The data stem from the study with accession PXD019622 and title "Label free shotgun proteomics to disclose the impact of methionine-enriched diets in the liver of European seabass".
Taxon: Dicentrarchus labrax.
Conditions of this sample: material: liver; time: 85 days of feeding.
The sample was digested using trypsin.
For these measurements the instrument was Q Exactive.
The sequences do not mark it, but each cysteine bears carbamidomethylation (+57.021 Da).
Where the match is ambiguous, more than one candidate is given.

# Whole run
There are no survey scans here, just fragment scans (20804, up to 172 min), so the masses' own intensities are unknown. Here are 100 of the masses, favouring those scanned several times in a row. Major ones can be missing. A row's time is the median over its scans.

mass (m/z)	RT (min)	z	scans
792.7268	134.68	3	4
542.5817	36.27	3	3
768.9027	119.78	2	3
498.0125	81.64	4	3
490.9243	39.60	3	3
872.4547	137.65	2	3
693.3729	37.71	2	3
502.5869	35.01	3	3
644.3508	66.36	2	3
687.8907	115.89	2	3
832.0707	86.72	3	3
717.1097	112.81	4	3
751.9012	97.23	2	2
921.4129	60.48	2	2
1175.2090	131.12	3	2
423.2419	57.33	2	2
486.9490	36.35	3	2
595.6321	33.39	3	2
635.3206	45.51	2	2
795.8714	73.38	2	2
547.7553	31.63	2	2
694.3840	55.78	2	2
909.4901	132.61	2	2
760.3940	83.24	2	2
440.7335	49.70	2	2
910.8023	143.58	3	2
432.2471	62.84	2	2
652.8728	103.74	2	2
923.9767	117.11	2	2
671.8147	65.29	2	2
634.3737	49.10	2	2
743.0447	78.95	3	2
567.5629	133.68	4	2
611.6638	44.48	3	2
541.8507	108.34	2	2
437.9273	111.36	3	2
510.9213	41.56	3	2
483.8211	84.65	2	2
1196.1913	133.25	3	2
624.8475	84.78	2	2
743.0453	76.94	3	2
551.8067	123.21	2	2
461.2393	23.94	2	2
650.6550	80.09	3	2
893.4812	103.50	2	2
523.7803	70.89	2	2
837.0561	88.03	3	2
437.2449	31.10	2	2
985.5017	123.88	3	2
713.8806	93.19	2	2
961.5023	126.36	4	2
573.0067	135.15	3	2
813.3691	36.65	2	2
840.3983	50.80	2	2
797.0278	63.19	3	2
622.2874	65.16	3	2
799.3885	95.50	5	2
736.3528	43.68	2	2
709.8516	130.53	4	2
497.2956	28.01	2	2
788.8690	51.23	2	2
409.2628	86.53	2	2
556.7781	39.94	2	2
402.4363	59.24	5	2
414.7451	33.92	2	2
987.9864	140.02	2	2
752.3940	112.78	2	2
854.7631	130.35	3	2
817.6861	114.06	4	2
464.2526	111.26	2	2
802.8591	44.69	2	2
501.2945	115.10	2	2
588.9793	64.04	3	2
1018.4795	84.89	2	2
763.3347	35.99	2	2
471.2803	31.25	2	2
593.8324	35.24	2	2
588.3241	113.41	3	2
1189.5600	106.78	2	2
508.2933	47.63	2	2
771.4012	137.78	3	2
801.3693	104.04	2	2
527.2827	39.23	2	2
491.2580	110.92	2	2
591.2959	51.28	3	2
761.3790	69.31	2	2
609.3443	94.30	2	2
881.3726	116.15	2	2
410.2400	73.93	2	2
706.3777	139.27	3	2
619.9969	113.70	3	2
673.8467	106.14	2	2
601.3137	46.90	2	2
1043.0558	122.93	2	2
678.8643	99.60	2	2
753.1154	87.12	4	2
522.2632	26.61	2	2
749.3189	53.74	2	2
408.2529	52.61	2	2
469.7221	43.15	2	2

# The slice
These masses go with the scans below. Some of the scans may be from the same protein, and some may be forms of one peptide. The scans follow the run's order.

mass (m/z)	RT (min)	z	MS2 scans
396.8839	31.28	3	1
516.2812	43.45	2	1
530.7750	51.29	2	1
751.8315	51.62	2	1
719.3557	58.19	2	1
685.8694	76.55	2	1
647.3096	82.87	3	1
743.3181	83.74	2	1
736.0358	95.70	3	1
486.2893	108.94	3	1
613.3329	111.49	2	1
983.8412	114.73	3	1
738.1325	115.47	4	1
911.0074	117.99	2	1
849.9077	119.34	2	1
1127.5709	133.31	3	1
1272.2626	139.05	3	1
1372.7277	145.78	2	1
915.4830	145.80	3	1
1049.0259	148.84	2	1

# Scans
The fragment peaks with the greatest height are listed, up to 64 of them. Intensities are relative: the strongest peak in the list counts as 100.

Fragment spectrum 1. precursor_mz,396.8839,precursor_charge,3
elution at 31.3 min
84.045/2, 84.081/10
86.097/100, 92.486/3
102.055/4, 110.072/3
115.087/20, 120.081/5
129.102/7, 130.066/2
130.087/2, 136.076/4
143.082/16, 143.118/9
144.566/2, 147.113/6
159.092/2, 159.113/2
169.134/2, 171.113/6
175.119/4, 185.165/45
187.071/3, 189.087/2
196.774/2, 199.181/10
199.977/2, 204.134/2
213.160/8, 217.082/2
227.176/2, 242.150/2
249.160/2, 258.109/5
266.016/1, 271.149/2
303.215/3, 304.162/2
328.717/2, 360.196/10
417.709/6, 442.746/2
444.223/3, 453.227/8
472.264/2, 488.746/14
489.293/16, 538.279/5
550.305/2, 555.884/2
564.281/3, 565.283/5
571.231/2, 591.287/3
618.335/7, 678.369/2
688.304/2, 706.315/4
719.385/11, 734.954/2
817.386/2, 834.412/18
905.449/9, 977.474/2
Explained peaks: 147.113 -> y1 +K; 303.215 -> y2 +R; 489.293 -> y3 +W; 618.335 -> y4 +E; 719.385 -> y5 +T; 360.196 -> y5(2+); 834.412 -> y6 +D; 417.709 -> y6(2+); 905.449 -> y7 +A; 453.227 -> y7(2+); 488.746 -> y8(2+) +A; 538.279 -> y9(2+) +V; 213.160 -> b2 +LV; 129.102 -> y1-18; 130.087 -> y1-17; 472.264 -> y3-17; 817.386 -> y6-17; 444.223 -> y7-18(2+); 185.165 -> a2; 115.087 -> internal AA-28; 143.082 -> internal AA; 143.118 -> internal VA-28; 171.113 -> internal VA; 187.071 -> internal AD; 189.087 -> internal DT-28; 217.082 -> internal DT; 242.150 -> internal VAA; 258.109 -> internal AAD; 84.045 -> immonium E-18; 84.081 -> immonium K-17; 86.097 -> immonium L/I; 102.055 -> immonium E; 159.092 -> immonium W
Peptide: LVAADTEWRK
Confidence in the match: almost certain
From: Serine--tRNA ligase, cytoplasmic (sars1, A0A8P4GMJ5)

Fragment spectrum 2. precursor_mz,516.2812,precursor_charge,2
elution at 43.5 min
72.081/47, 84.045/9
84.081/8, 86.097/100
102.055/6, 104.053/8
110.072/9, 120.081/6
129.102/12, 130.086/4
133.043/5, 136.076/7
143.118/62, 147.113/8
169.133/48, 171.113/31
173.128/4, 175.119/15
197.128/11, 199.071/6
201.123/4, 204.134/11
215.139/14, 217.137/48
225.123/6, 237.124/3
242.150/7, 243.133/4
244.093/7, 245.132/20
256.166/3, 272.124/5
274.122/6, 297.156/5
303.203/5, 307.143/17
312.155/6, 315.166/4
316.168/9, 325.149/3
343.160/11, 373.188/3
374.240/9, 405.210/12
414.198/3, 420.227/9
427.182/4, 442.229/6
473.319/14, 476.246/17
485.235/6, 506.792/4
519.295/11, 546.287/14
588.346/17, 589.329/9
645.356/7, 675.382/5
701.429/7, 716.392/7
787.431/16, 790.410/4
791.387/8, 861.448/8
Explained peaks: 147.113 -> y1 +K; 307.143 -> y2 +C; 420.227 -> y3 +L; 519.295 -> y4 +V; 675.382 -> y6 +GV; 790.410 -> y7 +D; 861.448 -> y8 +A; 171.113 -> b2 +AV; 242.150 -> b3 +A; 414.198 -> b5 +DG; 129.102 -> y1-18; 130.086 -> y1-17; 143.118 -> a2; 244.093 -> internal ADG; 256.166 -> internal GVV; 272.124 -> internal DGV; 343.160 -> internal VADG; 373.188 -> internal VLC; 72.081 -> immonium V; 84.081 -> immonium K-17; 86.097 -> immonium L/I; 133.043 -> immonium C(cam)
Peptide: AVADGVVLCK
Confidence in the match: almost certain
From: Plastin-3 (A0A8C4F0W4)
Further peaks fit a co-eluting peptide: ELSDLATER (2+), giving 175.119 -> y1; 243.133 -> b2; 405.210 -> y3; 476.246 -> y4; 589.329 -> y5; 791.387 -> y7

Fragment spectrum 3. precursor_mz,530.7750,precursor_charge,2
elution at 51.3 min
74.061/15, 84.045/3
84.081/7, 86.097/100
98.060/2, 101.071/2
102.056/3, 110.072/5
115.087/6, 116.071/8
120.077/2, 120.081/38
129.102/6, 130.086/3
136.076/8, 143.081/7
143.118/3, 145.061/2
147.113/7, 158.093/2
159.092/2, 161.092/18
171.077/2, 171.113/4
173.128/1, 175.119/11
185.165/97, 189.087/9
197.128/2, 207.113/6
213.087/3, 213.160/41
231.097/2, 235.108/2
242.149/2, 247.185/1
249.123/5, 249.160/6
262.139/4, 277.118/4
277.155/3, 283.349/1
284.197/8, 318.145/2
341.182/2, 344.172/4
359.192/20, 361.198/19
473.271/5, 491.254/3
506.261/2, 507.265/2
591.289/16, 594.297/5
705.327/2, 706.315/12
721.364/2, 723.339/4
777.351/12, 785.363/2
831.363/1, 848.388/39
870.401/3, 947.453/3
Compared with scan 1, this peptide measures about 128.09 Da lighter. The peaks in common include scan 1's b2. Moved by the same mass: that scan's y2 to 175.119 (y1 here), y3 to 361.198 (y2 here), y5 to 591.289 (y4 here), y6 to 706.315 (y5 here), y7 to 777.351 (y6 here).
Explained peaks: 175.119 -> y1 +R; 361.198 -> y2 +W; 591.289 -> y4 +TE; 706.315 -> y5 +D; 777.351 -> y6 +A; 848.388 -> y7 +A; 947.453 -> y8 +V; 213.160 -> b2 +LV; 284.197 -> b3 +A; 158.093 -> y1-17; 344.172 -> y2-17; 831.363 -> y7-17; 185.165 -> a2; 115.087 -> internal AA-28; 143.081 -> internal AA; 143.118 -> internal VA-28; 171.113 -> internal VA; 213.087 -> internal TE-18; 231.097 -> internal TE; 242.149 -> internal VAA; 74.061 -> immonium T; 84.045 -> immonium E-18; 86.097 -> immonium L/I; 102.056 -> immonium E; 159.092 -> immonium W
Peptide: LVAADTEWR
Confidence in the match: almost certain
From: Serine--tRNA ligase, cytoplasmic (sars1, A0A8P4GMJ5)

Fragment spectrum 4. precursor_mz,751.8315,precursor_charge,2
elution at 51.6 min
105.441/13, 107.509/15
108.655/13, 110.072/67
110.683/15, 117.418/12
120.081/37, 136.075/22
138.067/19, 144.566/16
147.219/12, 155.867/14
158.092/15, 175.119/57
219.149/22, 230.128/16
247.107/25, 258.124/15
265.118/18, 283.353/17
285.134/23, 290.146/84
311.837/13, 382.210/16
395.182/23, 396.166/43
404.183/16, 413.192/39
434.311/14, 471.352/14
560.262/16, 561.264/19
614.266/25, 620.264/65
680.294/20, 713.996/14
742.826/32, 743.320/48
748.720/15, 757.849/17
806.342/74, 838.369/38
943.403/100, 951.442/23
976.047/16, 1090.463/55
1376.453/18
Explained peaks: 175.119 -> y1 +R; 290.146 -> y2 +D; 620.264 -> y6; 806.342 -> y7 +W; 943.403 -> y8 +H; 1090.463 -> y9 +F; 614.266 -> y10(2+) +H; 413.192 -> b3 +QFH; 560.262 -> b4 +F; 158.092 -> y1-17; 258.124 -> b2-18; 395.182 -> b3-18; 396.166 -> b3-17; 680.294 -> b5-17; 742.826 -> precursor-18(2+); 743.320 -> precursor-17(2+); 285.134 -> internal FH; 110.072 -> immonium H; 120.081 -> immonium F
Peptide: QFHFHWGASDDR
Confidence in the match: almost certain
From: Carbonic anhydrase (cahz, A0A8P4KG53)

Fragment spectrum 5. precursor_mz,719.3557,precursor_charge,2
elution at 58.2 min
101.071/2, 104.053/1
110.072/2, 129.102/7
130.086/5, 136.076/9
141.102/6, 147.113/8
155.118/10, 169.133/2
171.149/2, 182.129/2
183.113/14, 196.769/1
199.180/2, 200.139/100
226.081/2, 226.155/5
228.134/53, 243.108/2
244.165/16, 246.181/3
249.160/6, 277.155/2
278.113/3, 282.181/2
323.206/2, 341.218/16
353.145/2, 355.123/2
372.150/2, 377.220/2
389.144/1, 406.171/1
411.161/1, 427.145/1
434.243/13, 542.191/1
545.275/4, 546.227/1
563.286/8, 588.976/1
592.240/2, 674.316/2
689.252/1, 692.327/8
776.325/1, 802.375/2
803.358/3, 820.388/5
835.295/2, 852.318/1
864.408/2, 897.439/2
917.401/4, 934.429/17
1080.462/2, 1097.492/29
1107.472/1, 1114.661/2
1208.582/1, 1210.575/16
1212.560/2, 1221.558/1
Explained peaks: 147.113 -> y1 +K; 246.181 -> y2 +V; 377.220 -> y3 +M; 434.243 -> y4 +G; 563.286 -> y5 +E; 692.327 -> y6 +E; 820.388 -> y7 +Q; 934.429 -> y8 +N; 1097.492 -> y9 +Y; 1210.575 -> y10 +I; 228.134 -> b2 +NI; 341.218 -> b3 +I; 129.102 -> y1-18; 130.086 -> y1-17; 545.275 -> y5-18; 674.316 -> y6-18; 802.375 -> y7-18; 803.358 -> y7-17; 917.401 -> y8-17; 1080.462 -> y9-17; 323.206 -> b3-18; 200.139 -> a2; 243.108 -> internal NQ; 249.160 -> internal IY-28; 277.155 -> internal IY; 278.113 -> internal YN; 372.150 -> internal NQE; 406.171 -> internal YNQ; 101.071 -> immonium Q; 104.053 -> immonium M; 136.076 -> immonium Y
Peptide: NIIYNQEEGMVK
Confidence in the match: almost certain
From: ethanolamine kinase (LOC127352879, A0A8P4G6S4)

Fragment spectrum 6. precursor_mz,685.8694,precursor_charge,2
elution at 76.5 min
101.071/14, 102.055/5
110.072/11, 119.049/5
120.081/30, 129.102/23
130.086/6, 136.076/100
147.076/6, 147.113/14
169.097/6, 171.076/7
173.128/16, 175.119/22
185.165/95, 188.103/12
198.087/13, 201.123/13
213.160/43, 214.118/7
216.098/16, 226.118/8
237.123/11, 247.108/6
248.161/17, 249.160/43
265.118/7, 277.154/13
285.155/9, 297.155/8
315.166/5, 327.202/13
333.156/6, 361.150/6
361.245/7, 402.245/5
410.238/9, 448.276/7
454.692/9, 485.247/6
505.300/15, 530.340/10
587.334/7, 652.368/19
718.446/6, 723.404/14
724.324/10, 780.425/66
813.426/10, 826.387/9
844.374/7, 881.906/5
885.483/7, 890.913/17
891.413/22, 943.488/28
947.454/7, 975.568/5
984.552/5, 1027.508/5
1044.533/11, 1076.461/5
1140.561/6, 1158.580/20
Explained peaks: 147.113 -> y1 +K; 248.161 -> y2 +T; 361.245 -> y3 +I; 448.276 -> y4 +S; 505.300 -> y5 +G; 652.368 -> y6 +F; 723.404 -> y7 +A; 780.425 -> y8 +G; 943.488 -> y9 +Y; 1044.533 -> y10 +T; 1158.580 -> y11 +N; 213.160 -> b2 +IV; 327.202 -> b3 +N; 129.102 -> y1-18; 130.086 -> y1-17; 1027.508 -> y10-17; 1140.561 -> y11-18; 410.238 -> b4-18; 185.165 -> a2; 173.128 -> internal SI-28; 188.103 -> internal NT-28; 198.087 -> internal NT-18; 201.123 -> internal SI; 214.118 -> internal VN; 216.098 -> internal NT; 237.123 -> internal TY-28; 247.108 -> internal TY-18; 265.118 -> internal TY; 297.155 -> internal VNT-18; 315.166 -> internal VNT; 333.156 -> internal GAFG; 120.081 -> immonium F; 136.076 -> immonium Y
Peptide: IVNTYGAFGSITK
Confidence in the match: almost certain
From: Lipase maturation factor (lmf1, A0A8C4GUR4)

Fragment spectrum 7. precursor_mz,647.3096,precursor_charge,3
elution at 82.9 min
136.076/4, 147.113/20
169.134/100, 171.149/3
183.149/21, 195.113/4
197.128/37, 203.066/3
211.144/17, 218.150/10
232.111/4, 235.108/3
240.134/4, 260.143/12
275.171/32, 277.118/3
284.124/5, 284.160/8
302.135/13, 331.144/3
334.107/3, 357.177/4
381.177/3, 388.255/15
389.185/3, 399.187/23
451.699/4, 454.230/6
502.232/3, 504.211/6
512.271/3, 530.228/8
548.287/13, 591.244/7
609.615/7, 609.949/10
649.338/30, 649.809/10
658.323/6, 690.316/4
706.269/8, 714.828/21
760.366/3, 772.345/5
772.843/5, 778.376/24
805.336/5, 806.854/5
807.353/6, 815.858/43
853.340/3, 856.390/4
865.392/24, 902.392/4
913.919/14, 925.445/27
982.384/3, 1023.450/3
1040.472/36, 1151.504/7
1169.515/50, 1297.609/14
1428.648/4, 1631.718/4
Explained peaks: 147.113 -> y1 +K; 218.150 -> y2 +A; 275.171 -> y3 +G; 388.255 -> y4 +L; 548.287 -> y5 +C; 649.338 -> y6 +T; 778.376 -> y7 +E; 925.445 -> y8 +F; 1040.472 -> y9 +D; 1169.515 -> y10 +E; 1297.609 -> y11 +K; 1428.648 -> y12 +M; 714.828 -> y12(2+); 772.345 -> y13(2+) +D; 815.858 -> y14(2+) +S; 865.392 -> y15(2+) +V; 913.919 -> y16(2+) +P; 609.615 -> y16(3+); 211.144 -> b2 +IP; 512.271 -> b5 +VSD; 760.366 -> y7-18; 381.177 -> y7-17(2+); 1023.450 -> y9-17; 1151.504 -> y10-18; 806.854 -> y14-18(2+); 856.390 -> y15-18(2+); 183.149 -> a2; 169.134 -> internal PV-28; 197.128 -> internal PV; 203.066 -> internal SD; 260.143 -> internal MK; 277.118 -> internal FE; 284.124 -> internal VSD-18; 284.160 -> internal PVS; 302.135 -> internal VSD; 331.144 -> internal CLG; 334.107 -> internal SDM; 389.185 -> internal MKE; 399.187 -> internal PVSD; 504.211 -> internal DMKE; 530.228 -> internal PVSDM; 658.323 -> internal PVSDMK; 609.949 -> y16(3+) 13C; 772.843 -> y13(2+) 13C; 807.353 -> y14-18(2+) 13C
Peptide: IPVSDMKEDFETCLGAK
Confidence in the match: almost certain
From: Cytoplasmic aconitate hydratase (A0A8C4E7S4)

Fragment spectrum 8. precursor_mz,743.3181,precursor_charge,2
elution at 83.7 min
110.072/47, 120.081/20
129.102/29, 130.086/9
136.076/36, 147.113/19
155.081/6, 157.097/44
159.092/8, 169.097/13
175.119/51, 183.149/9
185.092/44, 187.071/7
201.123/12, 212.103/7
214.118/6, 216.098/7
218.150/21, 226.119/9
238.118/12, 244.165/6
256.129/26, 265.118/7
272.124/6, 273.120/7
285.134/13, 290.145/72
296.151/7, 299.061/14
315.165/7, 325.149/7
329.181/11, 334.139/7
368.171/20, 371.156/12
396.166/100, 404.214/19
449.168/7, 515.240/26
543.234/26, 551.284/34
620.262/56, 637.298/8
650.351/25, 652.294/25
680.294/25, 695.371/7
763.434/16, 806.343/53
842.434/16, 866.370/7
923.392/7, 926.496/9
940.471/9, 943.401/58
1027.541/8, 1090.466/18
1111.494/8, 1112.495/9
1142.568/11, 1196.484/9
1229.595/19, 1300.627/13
Against scan 4, the neutral mass is about 17.03 Da lighter. Recurring here: scan 4's y1, y2, y6, y7, y8 and y9. Shifted by that mass: scan 4's b3 to 396.166, b4 to 543.234.
Explained peaks: 175.119 -> y1 +R; 290.145 -> y2 +D; 620.262 -> y6; 806.343 -> y7 +W; 943.401 -> y8 +H; 1090.466 -> y9 +F; 396.166 -> b3 +[-17.0265]-QFH; 543.234 -> b4 +F; 680.294 -> b5 +H; 866.370 -> b6 +W; 923.392 -> b7 +G; 1196.484 -> b10 +ASD; 273.120 -> y2-17; 368.171 -> a3; 515.240 -> a4; 652.294 -> a5; 216.098 -> internal GAS; 285.134 -> internal FH; 110.072 -> immonium H; 120.081 -> immonium F; 159.092 -> immonium W
Peptide: [-17.0265]-QFHFHWGASDDR
Confidence in the match: almost certain
From: Carbonic anhydrase (cahz, A0A8P4KG53)
Further peaks fit a co-eluting peptide: SPASDTYIVFGEAK (2+), giving 147.113 -> y1; 185.092 -> b2; 218.150 -> y2; 256.129 -> b3; 404.214 -> y4; 551.284 -> y5; 650.351 -> y6; 763.434 -> y7; 926.496 -> y8; 1027.541 -> y9; 1142.568 -> y10; 1229.595 -> y11

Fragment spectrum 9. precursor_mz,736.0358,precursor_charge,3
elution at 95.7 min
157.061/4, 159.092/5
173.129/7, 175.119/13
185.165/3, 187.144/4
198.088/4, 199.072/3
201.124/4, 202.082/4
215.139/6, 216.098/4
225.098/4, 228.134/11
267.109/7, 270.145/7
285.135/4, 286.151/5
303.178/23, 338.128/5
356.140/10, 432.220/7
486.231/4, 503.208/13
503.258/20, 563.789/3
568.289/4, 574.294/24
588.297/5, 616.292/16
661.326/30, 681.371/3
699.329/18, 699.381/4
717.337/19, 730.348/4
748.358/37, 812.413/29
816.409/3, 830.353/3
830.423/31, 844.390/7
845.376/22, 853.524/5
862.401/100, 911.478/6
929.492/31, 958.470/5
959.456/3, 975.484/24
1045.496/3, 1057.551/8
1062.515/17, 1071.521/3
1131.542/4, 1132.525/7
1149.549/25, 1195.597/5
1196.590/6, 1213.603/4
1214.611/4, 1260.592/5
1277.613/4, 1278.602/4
Explained peaks: 175.119 -> y1 +R; 303.178 -> y2 +Q; 432.220 -> y3 +E; 503.258 -> y4 +A; 574.294 -> y5 +A; 661.326 -> y6 +S; 748.358 -> y7 +S; 862.401 -> y8 +N; 975.484 -> y9 +I; 1062.515 -> y10 +S; 1149.549 -> y11 +S; 1277.613 -> y12 +Q; 356.140 -> b3 +MSH; 503.208 -> b4 +F; 616.292 -> b5 +L; 717.337 -> b6 +T; 830.423 -> b7 +L; 929.492 -> b8 +V; 1057.551 -> b9 +Q; 286.151 -> y2-17; 486.231 -> y4-17; 844.390 -> y8-18; 845.376 -> y8-17; 1045.496 -> y10-17; 1131.542 -> y11-18; 1132.525 -> y11-17; 1260.592 -> y12-17; 338.128 -> b3-18; 699.329 -> b6-18; 812.413 -> b7-18; 911.478 -> b8-18; 563.789 -> b10-18(2+); 1213.603 -> b11-18; 588.297 -> a5; 173.129 -> internal SI-28; 187.144 -> internal LT-28; 198.088 -> internal QS-18; 201.124 -> internal SI; 202.082 -> internal NS; 215.139 -> internal LT; 216.098 -> internal QS; 225.098 -> internal SH; 228.134 -> internal VQ; 285.135 -> internal HF; 1214.611 -> b11-18 13C
Peptide: MSHFLTLVQSSINSSAAEQR
Confidence in the match: almost certain
From: ethanolamine kinase (LOC127352879, A0A8P4G6S4)

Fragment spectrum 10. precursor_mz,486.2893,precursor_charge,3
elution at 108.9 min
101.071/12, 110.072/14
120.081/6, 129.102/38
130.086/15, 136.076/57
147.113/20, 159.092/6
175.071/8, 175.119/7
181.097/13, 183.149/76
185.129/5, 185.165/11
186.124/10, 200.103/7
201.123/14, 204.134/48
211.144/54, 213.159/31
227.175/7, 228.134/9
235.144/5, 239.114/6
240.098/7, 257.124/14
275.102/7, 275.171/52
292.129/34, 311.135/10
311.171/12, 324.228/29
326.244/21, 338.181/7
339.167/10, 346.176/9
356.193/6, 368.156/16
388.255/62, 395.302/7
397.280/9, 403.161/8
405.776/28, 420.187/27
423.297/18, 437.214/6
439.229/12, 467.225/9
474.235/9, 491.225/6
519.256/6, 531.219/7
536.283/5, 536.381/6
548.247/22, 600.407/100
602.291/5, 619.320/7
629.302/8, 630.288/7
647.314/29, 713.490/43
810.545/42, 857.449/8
Explained peaks: 147.113 -> y1 +K; 204.134 -> y2 +G; 275.171 -> y3 +A; 388.255 -> y4 +L; 600.407 -> y6 +LV; 713.490 -> y7 +L; 810.545 -> y8 +P; 405.776 -> y8(2+); 292.129 -> b2 +YQ; 420.187 -> b3 +Q; 491.225 -> b4 +A; 548.247 -> b5 +G; 647.314 -> b6 +V; 857.449 -> b8 +PL; 129.102 -> y1-18; 130.086 -> y1-17; 186.124 -> y2-18; 275.102 -> b2-17; 403.161 -> b3-17; 531.219 -> b5-17; 629.302 -> b6-18; 630.288 -> b6-17; 619.320 -> a6; 183.149 -> internal PL-28; 185.129 -> internal LA; 185.165 -> internal LV-28; 200.103 -> internal QA; 211.144 -> internal PL; 213.159 -> internal LV; 227.175 -> internal LL; 228.134 -> internal AGV; 257.124 -> internal QQ; 324.228 -> internal PLL; 326.244 -> internal LLV; 356.193 -> internal QAGV; 397.280 -> internal LVLA; 423.297 -> internal VPLL; 536.381 -> internal PLLVL; 101.071 -> immonium Q; 136.076 -> immonium Y
Peptide: YQQAGVPLLVLAGK
Confidence in the match: almost certain
From: Cytoplasmic aconitate hydratase (A0A8C4E7S4)

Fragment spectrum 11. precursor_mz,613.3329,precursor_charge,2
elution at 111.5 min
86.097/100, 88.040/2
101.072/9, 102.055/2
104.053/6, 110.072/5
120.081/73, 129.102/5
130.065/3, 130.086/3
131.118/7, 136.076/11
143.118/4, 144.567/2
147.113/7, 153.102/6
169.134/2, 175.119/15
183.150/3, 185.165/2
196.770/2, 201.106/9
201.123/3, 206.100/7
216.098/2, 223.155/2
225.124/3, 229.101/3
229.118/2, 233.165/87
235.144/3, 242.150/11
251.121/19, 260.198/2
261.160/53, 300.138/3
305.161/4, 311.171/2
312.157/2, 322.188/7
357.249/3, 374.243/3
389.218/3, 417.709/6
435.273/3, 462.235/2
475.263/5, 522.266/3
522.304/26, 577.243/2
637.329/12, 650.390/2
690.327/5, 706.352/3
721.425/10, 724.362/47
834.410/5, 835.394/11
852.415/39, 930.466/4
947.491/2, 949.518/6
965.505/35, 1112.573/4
Explained peaks: 175.119 -> y1 +R; 322.188 -> y2 +F; 435.273 -> y3 +L; 522.304 -> y4 +S; 637.329 -> y5 +D; 724.362 -> y6 +S; 852.415 -> y7 +Q; 965.505 -> y8 +L; 1112.573 -> y9 +F; 261.160 -> b2 +LF; 374.243 -> b3 +L; 305.161 -> y2-17; 706.352 -> y6-18; 834.410 -> y7-18; 835.394 -> y7-17; 417.709 -> y7-18(2+); 947.491 -> y8-18; 233.165 -> a2; 201.123 -> internal SL; 216.098 -> internal QS; 242.150 -> internal LQ; 389.218 -> internal FLQ; 86.097 -> immonium L/I; 88.040 -> immonium D; 101.072 -> immonium Q; 120.081 -> immonium F
Peptide: LFLQSDSLFR
Confidence in the match: almost certain
From: Apolipoprotein Ba (apoba, A0A8C4DSJ0)

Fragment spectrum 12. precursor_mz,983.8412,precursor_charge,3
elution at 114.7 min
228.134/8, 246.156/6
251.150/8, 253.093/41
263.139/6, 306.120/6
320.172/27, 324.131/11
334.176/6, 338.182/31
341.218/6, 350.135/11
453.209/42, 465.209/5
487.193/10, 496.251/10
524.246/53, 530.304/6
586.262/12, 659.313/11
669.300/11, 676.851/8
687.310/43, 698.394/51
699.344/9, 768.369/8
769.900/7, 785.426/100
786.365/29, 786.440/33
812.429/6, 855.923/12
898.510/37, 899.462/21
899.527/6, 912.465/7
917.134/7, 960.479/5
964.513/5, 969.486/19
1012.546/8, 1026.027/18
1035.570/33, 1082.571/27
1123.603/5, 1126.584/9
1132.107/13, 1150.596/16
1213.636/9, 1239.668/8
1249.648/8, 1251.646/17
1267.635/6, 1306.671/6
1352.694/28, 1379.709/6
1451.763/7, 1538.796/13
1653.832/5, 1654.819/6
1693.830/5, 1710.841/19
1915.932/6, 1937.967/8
Explained peaks: 246.156 -> y2 +AR; 530.304 -> y5 +GNI; 698.394 -> y7 +PA; 785.426 -> y8 +S; 898.510 -> y9 +I; 1035.570 -> y10 +H; 1150.596 -> y11 +D; 1251.646 -> y12 +T; 1352.694 -> y13 +T; 676.851 -> y13(2+); 1451.763 -> y14 +V; 1538.796 -> y15 +S; 769.900 -> y15(2+); 1653.832 -> y16 +D; 1710.841 -> y17 +G; 855.923 -> y17(2+); 912.465 -> y18(2+) +L; 1937.967 -> y19 +N; 969.486 -> y19(2+); 1026.027 -> y20(2+) +L; 1082.571 -> y21(2+) +L; 1132.107 -> y22(2+) +V; 1213.636 -> y23(2+) +Y; 1306.671 -> y25(2+) +DA; 917.134 -> y26(3+) +H; 338.182 -> b3 +SIH; 453.209 -> b4 +D; 524.246 -> b5 +A; 687.310 -> b6 +Y; 899.462 -> b8 +VL; 1012.546 -> b9 +L; 1126.584 -> b10 +N; 1239.668 -> b11 +L; 960.479 -> y19-18(2+); 320.172 -> b3-18; 669.300 -> b6-18; 768.369 -> b7-18; 496.251 -> a5; 659.313 -> a6; 228.134 -> internal LN; 251.150 -> internal IH; 253.093 -> internal HD; 263.139 -> internal YV; 324.131 -> internal HDA; 334.176 -> internal AYV; 341.218 -> internal LLN; 350.135 -> internal DAY; 487.193 -> internal HDAY
Peptide: SIHDAYVLLNLGDSVTTDHISPAGNIAR
Confidence in the match: almost certain
From: Cytoplasmic aconitate hydratase (A0A8C4E7S4)

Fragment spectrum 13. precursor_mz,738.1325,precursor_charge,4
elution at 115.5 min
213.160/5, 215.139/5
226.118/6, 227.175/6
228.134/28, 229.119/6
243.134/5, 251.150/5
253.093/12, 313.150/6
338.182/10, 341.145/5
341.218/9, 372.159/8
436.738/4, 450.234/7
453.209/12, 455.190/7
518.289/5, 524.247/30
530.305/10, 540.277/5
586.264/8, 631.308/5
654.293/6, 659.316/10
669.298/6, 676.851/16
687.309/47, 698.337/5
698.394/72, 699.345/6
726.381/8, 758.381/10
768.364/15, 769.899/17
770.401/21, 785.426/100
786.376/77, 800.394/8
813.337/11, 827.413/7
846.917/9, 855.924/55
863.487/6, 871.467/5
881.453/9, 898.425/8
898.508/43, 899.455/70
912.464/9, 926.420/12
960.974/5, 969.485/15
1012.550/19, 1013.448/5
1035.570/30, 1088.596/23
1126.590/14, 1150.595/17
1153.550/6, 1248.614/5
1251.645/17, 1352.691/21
The same neutral mass as scan 12, at another charge. Shared peaks include that scan's y11, y12, y13, y13(2+), y15(2+), y17(2+), y18(2+) and y19(2+).
Explained peaks: 530.305 -> y5; 698.394 -> y7 +PA; 785.426 -> y8 +S; 898.508 -> y9 +I; 1035.570 -> y10 +H; 518.289 -> y10(2+); 1150.595 -> y11 +D; 1251.645 -> y12 +T; 1352.691 -> y13 +T; 676.851 -> y13(2+); 726.381 -> y14(2+) +V; 769.899 -> y15(2+) +S; 827.413 -> y16(2+) +D; 855.924 -> y17(2+) +G; 912.464 -> y18(2+) +L; 969.485 -> y19(2+) +N; 338.182 -> b3 +SIH; 453.209 -> b4 +D; 524.247 -> b5 +A; 687.309 -> b6 +Y; 786.376 -> b7 +V; 899.455 -> b8 +L; 450.234 -> b8(2+); 1012.550 -> b9 +L; 1126.590 -> b10 +N; 846.917 -> y17-18(2+); 960.974 -> y19-17(2+); 669.298 -> b6-18; 768.364 -> b7-18; 881.453 -> b8-18; 659.316 -> a6; 758.381 -> a7; 871.467 -> a8; 213.160 -> internal VL; 226.118 -> internal PAG; 227.175 -> internal LL; 228.134 -> internal LN; 251.150 -> internal IH; 253.093 -> internal HD; 313.150 -> internal SPAG; 341.218 -> internal LLN; 455.190 -> internal TTDH; 770.401 -> y15(2+) 13C
Peptide: SIHDAYVLLNLGDSVTTDHISPAGNIAR
Confidence in the match: almost certain
From: Cytoplasmic aconitate hydratase (A0A8C4E7S4)

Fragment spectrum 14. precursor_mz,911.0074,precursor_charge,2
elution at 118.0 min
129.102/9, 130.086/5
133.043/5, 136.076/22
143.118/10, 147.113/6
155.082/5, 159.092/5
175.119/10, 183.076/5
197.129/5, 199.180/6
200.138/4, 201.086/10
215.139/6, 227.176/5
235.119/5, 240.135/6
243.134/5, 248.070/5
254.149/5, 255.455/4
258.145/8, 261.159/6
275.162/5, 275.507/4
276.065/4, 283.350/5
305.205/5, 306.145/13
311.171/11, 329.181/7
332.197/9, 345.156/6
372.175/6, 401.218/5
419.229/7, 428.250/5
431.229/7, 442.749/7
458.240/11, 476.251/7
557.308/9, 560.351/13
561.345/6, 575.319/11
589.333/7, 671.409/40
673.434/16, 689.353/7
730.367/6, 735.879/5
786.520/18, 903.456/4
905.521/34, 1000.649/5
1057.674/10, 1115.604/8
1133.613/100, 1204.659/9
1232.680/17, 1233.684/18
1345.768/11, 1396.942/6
Explained peaks: 147.113 -> y1 +K; 671.409 -> y7; 905.521 -> y9 +PH; 1133.613 -> y11 +PM; 1232.680 -> y12 +V; 1345.768 -> y13 +L; 258.145 -> b3 +GIS; 329.181 -> b4 +A; 476.251 -> b5 +F; 589.333 -> b6 +L; 129.102 -> y1-18; 130.086 -> y1-17; 1115.604 -> y11-18; 240.135 -> b3-18; 311.171 -> b4-18; 458.240 -> b5-18; 143.118 -> a2; 155.082 -> internal PG; 197.129 -> internal VP; 235.119 -> internal PH; 261.159 -> internal FL; 306.145 -> internal SAF; 332.197 -> internal AFL; 419.229 -> internal ISAF; 1233.684 -> y12 13C
Peptide: GISAFLVPMPHPGLSLGK
Confidence in the match: highly likely
From: Short-chain specific acyl-CoA dehydrogenase, mitochondrial (acads, A0A8C4H9R0)

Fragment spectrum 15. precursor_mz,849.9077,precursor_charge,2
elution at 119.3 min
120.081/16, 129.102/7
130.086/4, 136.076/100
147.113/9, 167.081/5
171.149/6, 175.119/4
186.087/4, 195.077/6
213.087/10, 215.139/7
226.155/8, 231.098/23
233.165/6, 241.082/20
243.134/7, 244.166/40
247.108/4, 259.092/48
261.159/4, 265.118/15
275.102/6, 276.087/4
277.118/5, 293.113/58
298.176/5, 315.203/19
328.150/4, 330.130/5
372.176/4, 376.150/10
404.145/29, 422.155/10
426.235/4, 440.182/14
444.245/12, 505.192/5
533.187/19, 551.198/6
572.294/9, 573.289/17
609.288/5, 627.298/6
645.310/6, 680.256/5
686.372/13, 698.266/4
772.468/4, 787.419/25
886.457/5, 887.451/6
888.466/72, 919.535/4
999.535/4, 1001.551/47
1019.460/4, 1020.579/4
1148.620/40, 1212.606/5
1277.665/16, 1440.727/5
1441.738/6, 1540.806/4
Explained peaks: 147.113 -> y1 +K; 244.166 -> y2 +P; 315.203 -> y3 +A; 444.245 -> y4 +E; 573.289 -> y5 +E; 686.372 -> y6 +L; 787.419 -> y7 +T; 888.466 -> y8 +T; 1001.551 -> y9 +L; 1148.620 -> y10 +F; 1277.665 -> y11 +E; 1440.727 -> y12 +Y; 259.092 -> b2 +EE; 422.155 -> b3 +Y; 551.198 -> b4 +E; 698.266 -> b5 +F; 129.102 -> y1-18; 130.086 -> y1-17; 226.155 -> y2-18; 298.176 -> y3-17; 426.235 -> y4-18; 241.082 -> b2-18; 404.145 -> b3-18; 533.187 -> b4-18; 680.256 -> b5-18; 231.098 -> a2; 215.139 -> internal LT; 233.165 -> internal FL-28; 243.134 -> internal LE; 261.159 -> internal FL; 265.118 -> internal EY-28; 275.102 -> internal EY-18; 277.118 -> internal EF; 293.113 -> internal EY; 330.130 -> internal EEA; 372.176 -> internal LEE; 440.182 -> internal YEF; 120.081 -> immonium F; 136.076 -> immonium Y; 1441.738 -> y12 13C
Peptide: EEYEFLTTLEEAPK
Confidence in the match: almost certain
From: Rho GDP-dissociation inhibitor 1 (arhgdia, A0A8C4IQL6)

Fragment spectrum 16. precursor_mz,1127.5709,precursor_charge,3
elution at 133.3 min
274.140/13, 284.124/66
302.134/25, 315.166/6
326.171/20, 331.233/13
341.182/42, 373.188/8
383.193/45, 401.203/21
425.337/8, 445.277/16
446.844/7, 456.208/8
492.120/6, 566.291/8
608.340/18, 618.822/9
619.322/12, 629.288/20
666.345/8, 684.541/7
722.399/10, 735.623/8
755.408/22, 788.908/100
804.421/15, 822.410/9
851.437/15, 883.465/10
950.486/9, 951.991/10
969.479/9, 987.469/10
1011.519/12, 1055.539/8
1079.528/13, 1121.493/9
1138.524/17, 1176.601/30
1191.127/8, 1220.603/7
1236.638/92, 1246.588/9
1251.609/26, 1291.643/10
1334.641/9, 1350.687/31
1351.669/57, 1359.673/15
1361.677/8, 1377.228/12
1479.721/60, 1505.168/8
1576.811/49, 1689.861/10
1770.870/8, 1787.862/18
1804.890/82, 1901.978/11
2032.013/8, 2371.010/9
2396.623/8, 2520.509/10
Explained peaks: 331.233 -> y3 +LAK; 445.277 -> y4 +N; 608.340 -> y5 +Y; 755.408 -> y6 +F; 883.465 -> y7 +Q; 1011.519 -> y8 +Q; 1236.638 -> y10 +PQ; 618.822 -> y10(2+); 1351.669 -> y11 +D; 1576.811 -> y13 +PK; 788.908 -> y13(2+); 1901.978 -> y16 +PLD; 302.134 -> b3 +[+42.0106]-SAT; 401.203 -> b4 +V; 629.288 -> b6 +NN; 1138.524 -> b10; 1251.609 -> b11 +L; 1350.687 -> b12 +V; 1479.721 -> b13 +E; 1689.861 -> b15 +PL; 1804.890 -> b16 +D; 1334.641 -> y11-17; 284.124 -> b3-18; 383.193 -> b4-18; 1121.493 -> b10-17; 1787.862 -> b16-17; 274.140 -> a3; 315.166 -> internal TVN; 326.171 -> internal VEP; 341.182 -> internal DPK; 373.188 -> internal PFQ; 456.208 -> internal DPKD; 566.291 -> internal PKDPQ; 666.345 -> internal PLDPKD; 722.399 -> internal PFQHLV; 619.322 -> y10(2+) 13C
Peptide: [+42.0106]-SATVNNPFQHLVEPLDPKDPQQQFYNLAK
Confidence in the match: almost certain
From: Cytoplasmic aconitate hydratase (A0A8C4E7S4)

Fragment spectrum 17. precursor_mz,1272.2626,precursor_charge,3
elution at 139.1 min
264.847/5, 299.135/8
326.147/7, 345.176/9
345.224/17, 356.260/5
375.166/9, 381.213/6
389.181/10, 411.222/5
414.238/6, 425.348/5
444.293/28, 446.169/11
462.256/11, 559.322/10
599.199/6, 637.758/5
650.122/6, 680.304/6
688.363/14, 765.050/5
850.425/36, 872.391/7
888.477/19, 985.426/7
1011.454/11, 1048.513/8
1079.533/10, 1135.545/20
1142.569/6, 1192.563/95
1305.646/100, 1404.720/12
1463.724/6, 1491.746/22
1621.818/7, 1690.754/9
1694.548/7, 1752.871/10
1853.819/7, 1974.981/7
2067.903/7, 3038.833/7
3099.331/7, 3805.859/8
Explained peaks: 345.224 -> y3 +AVR; 444.293 -> y4 +V; 559.322 -> y5 +D; 688.363 -> y6 +E; 888.477 -> y8 +SL; 1048.513 -> y9 +C; 1135.545 -> y10 +S; 1192.563 -> y11 +G; 1305.646 -> y12 +I; 1404.720 -> y13 +V; 1491.746 -> y14 +S; 446.169 -> b4; 1011.454 -> b9; 1690.754 -> b15; 1853.819 -> b16 +Y; 2067.903 -> b18 +DV; 680.304 -> internal PGNYTF
Peptide: DMAQLSEVHPGNYTFYDVQQSVIGSCSLEDVAVR
Confidence in the match: highly likely
From: D-serine dehydratase-like domain-containing protein (A0A8C4NYK0)

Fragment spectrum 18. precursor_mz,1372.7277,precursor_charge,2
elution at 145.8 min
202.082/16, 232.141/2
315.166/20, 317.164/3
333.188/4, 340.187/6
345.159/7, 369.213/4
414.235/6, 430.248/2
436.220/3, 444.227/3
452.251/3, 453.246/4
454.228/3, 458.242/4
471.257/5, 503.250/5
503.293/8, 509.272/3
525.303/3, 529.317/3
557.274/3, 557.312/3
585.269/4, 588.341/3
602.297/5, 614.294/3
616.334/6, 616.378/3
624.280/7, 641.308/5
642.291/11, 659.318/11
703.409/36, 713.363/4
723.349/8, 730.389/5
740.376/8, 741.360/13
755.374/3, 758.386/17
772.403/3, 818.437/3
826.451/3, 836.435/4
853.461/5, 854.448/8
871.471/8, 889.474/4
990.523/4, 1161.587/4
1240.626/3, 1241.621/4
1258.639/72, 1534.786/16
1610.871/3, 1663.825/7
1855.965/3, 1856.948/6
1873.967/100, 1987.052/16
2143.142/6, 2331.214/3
Explained peaks: 232.141 -> y2 +GR; 333.188 -> y3 +T; 503.293 -> y5 +GL; 616.378 -> y6 +L; 703.409 -> y7 +S; 818.437 -> y8 +D; 889.474 -> y9 +A; 990.523 -> y10 +T; 1161.587 -> y12 +GN; 1258.639 -> y13 +P; 1534.786 -> y15 +YL; 1663.825 -> y16 +E; 1873.967 -> y18 +PL; 1987.052 -> y19 +I; 2143.142 -> y21 +GV; 2331.214 -> y23 +GM; 202.082 -> b2 +SN; 315.166 -> b3 +L; 414.235 -> b4 +V; 471.257 -> b5 +G; 602.297 -> b6 +M; 659.318 -> b7 +G; 758.386 -> b8 +V; 871.471 -> b9 +I; 1855.965 -> b18; 1240.626 -> y13-18; 1241.621 -> y13-17; 1856.948 -> y18-17; 453.246 -> b5-18; 454.228 -> b5-17; 585.269 -> b6-17; 641.308 -> b7-18; 642.291 -> b7-17; 740.376 -> b8-18; 741.360 -> b8-17; 853.461 -> b9-18; 854.448 -> b9-17; 730.389 -> a8; 340.187 -> internal PLE; 345.159 -> internal VGMG; 503.250 -> internal PLEY; 616.334 -> internal PLEYL
Peptide: SNLVGMGVIPLEYLPGNTADSLGLTGR
Confidence in the match: highly likely
From: Cytoplasmic aconitate hydratase (A0A8C4E7S4)

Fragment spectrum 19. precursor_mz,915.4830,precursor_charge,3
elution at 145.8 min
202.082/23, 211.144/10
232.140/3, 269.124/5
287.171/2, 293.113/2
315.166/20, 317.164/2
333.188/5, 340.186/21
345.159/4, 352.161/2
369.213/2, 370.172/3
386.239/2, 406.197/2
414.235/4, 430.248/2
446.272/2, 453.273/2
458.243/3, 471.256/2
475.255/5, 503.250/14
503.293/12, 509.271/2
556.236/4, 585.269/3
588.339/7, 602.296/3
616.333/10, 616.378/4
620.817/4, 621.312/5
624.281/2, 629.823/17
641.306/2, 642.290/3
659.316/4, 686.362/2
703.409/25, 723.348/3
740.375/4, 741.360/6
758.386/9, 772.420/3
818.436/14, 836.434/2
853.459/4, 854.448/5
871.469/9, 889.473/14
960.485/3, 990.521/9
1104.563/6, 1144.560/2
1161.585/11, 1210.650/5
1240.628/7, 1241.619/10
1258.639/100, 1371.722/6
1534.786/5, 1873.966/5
Same neutral mass as scan 18, in a different charge state and at about the same time. Recurring here: that scan's y7, y8, y9, y10, y12, y13, y15 and y18.
Explained peaks: 232.140 -> y2 +GR; 333.188 -> y3 +T; 446.272 -> y4 +L; 503.293 -> y5 +G; 616.378 -> y6 +L; 703.409 -> y7 +S; 818.436 -> y8 +D; 889.473 -> y9 +A; 990.521 -> y10 +T; 1104.563 -> y11 +N; 1161.585 -> y12 +G; 1258.639 -> y13 +P; 629.823 -> y13(2+); 1371.722 -> y14 +L; 686.362 -> y14(2+); 1534.786 -> y15 +Y; 1873.966 -> y18 +PLE; 202.082 -> b2 +SN; 315.166 -> b3 +L; 414.235 -> b4 +V; 471.256 -> b5 +G; 602.296 -> b6 +M; 659.316 -> b7 +G; 758.386 -> b8 +V; 871.469 -> b9 +I; 1210.650 -> b12 +PLE; 1144.560 -> y12-17; 1240.628 -> y13-18; 1241.619 -> y13-17; 620.817 -> y13-18(2+); 621.312 -> y13-17(2+); 585.269 -> b6-17; 641.306 -> b7-18; 642.290 -> b7-17; 740.375 -> b8-18; 741.360 -> b8-17; 853.459 -> b9-18; 854.448 -> b9-17; 287.171 -> a3; 386.239 -> a4; 211.144 -> internal IP; 269.124 -> internal PGN; 293.113 -> internal EY; 340.186 -> internal PLE; 345.159 -> internal VGMG; 370.172 -> internal PGNT; 406.197 -> internal LEY; 453.273 -> internal IPLE; 503.250 -> internal PLEY; 556.236 -> internal PGNTAD; 616.333 -> internal PLEYL
Peptide: SNLVGMGVIPLEYLPGNTADSLGLTGR
Confidence in the match: almost certain
From: Cytoplasmic aconitate hydratase (A0A8C4E7S4)

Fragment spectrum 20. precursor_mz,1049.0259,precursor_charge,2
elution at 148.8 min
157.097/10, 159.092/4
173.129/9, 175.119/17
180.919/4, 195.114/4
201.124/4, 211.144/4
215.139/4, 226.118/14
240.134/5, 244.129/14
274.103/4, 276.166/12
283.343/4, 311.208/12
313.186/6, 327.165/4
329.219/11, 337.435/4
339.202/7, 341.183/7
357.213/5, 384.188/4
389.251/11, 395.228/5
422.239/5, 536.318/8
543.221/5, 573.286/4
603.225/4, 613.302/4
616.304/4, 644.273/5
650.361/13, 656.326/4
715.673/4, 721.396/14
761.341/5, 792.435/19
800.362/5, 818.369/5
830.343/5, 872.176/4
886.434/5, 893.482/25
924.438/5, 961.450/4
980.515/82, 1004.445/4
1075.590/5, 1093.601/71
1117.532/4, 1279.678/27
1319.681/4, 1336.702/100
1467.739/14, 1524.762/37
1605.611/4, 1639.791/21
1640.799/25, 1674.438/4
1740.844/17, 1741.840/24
Explained peaks: 175.119 -> y1 +R; 276.166 -> y2 +T; 389.251 -> y3 +L; 536.318 -> y4 +F; 650.361 -> y5 +N; 721.396 -> y6 +A; 792.435 -> y7 +A; 893.482 -> y8 +T; 980.515 -> y9 +S; 1093.601 -> y10 +L; 1279.678 -> y11 +W; 1336.702 -> y12 +G; 1467.739 -> y13 +M; 1524.762 -> y14 +G; 1639.791 -> y15 +D; 1740.844 -> y16 +T; 157.097 -> b2 +VG; 244.129 -> b3 +S; 357.213 -> b4 +I; 573.286 -> b6 +TD; 761.341 -> b8 +GM; 818.369 -> b9 +G; 1004.445 -> b10 +W; 1117.532 -> b11 +L; 1075.590 -> y10-18; 1319.681 -> y12-17; 226.118 -> b3-18; 339.202 -> b4-18; 800.362 -> b9-18; 329.219 -> a4; 173.129 -> internal SI-28; 201.124 -> internal SI; 215.139 -> internal IT; 274.103 -> internal TDG; 159.092 -> immonium W; 1640.799 -> y15 13C; 1741.840 -> y16 13C
Peptide: VGSITDGMGWLSTAANFLTR
Confidence in the match: almost certain
From: Armadillo repeat-containing protein 1 (ARMC1, E6ZIQ9)

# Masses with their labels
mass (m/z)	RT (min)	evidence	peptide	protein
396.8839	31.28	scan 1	LVAADTEWRK	sars1
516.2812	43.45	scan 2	AVADGVVLCK	Plastin-3 (A0A8C4F0W4)
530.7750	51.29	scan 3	LVAADTEWR	sars1
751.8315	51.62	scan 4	QFHFHWGASDDR	cahz
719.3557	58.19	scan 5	NIIYNQEEGMVK	ethanolamine kinase (A0A8P4G6S4)
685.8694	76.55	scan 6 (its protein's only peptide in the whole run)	IVNTYGAFGSITK	lmf1 (rests on one peptide)
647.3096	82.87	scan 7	IPVSDMKEDFETCLGAK	Cytoplasmic aconitate hydratase (A0A8C4E7S4)
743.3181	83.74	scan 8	[-17.0265]-QFHFHWGASDDR	cahz
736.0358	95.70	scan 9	MSHFLTLVQSSINSSAAEQR	ethanolamine kinase (A0A8P4G6S4)
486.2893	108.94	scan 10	YQQAGVPLLVLAGK	Cytoplasmic aconitate hydratase (A0A8C4E7S4)
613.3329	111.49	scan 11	LFLQSDSLFR	apoba
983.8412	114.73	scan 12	SIHDAYVLLNLGDSVTTDHISPAGNIAR	Cytoplasmic aconitate hydratase (A0A8C4E7S4)
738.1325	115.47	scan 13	SIHDAYVLLNLGDSVTTDHISPAGNIAR	Cytoplasmic aconitate hydratase (A0A8C4E7S4)
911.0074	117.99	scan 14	GISAFLVPMPHPGLSLGK	acads
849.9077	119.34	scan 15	EEYEFLTTLEEAPK	arhgdia
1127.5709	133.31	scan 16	[+42.0106]-SATVNNPFQHLVEPLDPKDPQQQFYNLAK	Cytoplasmic aconitate hydratase (A0A8C4E7S4)
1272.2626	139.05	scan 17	DMAQLSEVHPGNYTFYDVQQSVIGSCSLEDVAVR	D-serine dehydratase-like domain-containing protein (A0A8C4NYK0)
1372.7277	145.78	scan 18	SNLVGMGVIPLEYLPGNTADSLGLTGR	Cytoplasmic aconitate hydratase (A0A8C4E7S4)
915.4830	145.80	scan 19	SNLVGMGVIPLEYLPGNTADSLGLTGR	Cytoplasmic aconitate hydratase (A0A8C4E7S4)
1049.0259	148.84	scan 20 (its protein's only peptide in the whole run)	VGSITDGMGWLSTAANFLTR	ARMC1 (rests on one peptide)

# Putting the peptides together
- Scans 1 and 3: 2 peptides of Serine--tRNA ligase, cytoplasmic (sars1, A0A8P4GMJ5). These scans cover residues 36-45 of its 521 residues.
- Scans 5 and 9: 2 peptides of ethanolamine kinase (LOC127352879, A0A8P4G6S4). These scans cover residues 163-182 and 228-239 of its 398 residues.
- Scans 7, 10, 12, 13, 16, 18 and 19: 5 peptides of Cytoplasmic aconitate hydratase (A0A8C4E7S4). These scans cover residues 2-30, 396-412, 677-704, 775-788 and 822-848 of its 906 residues.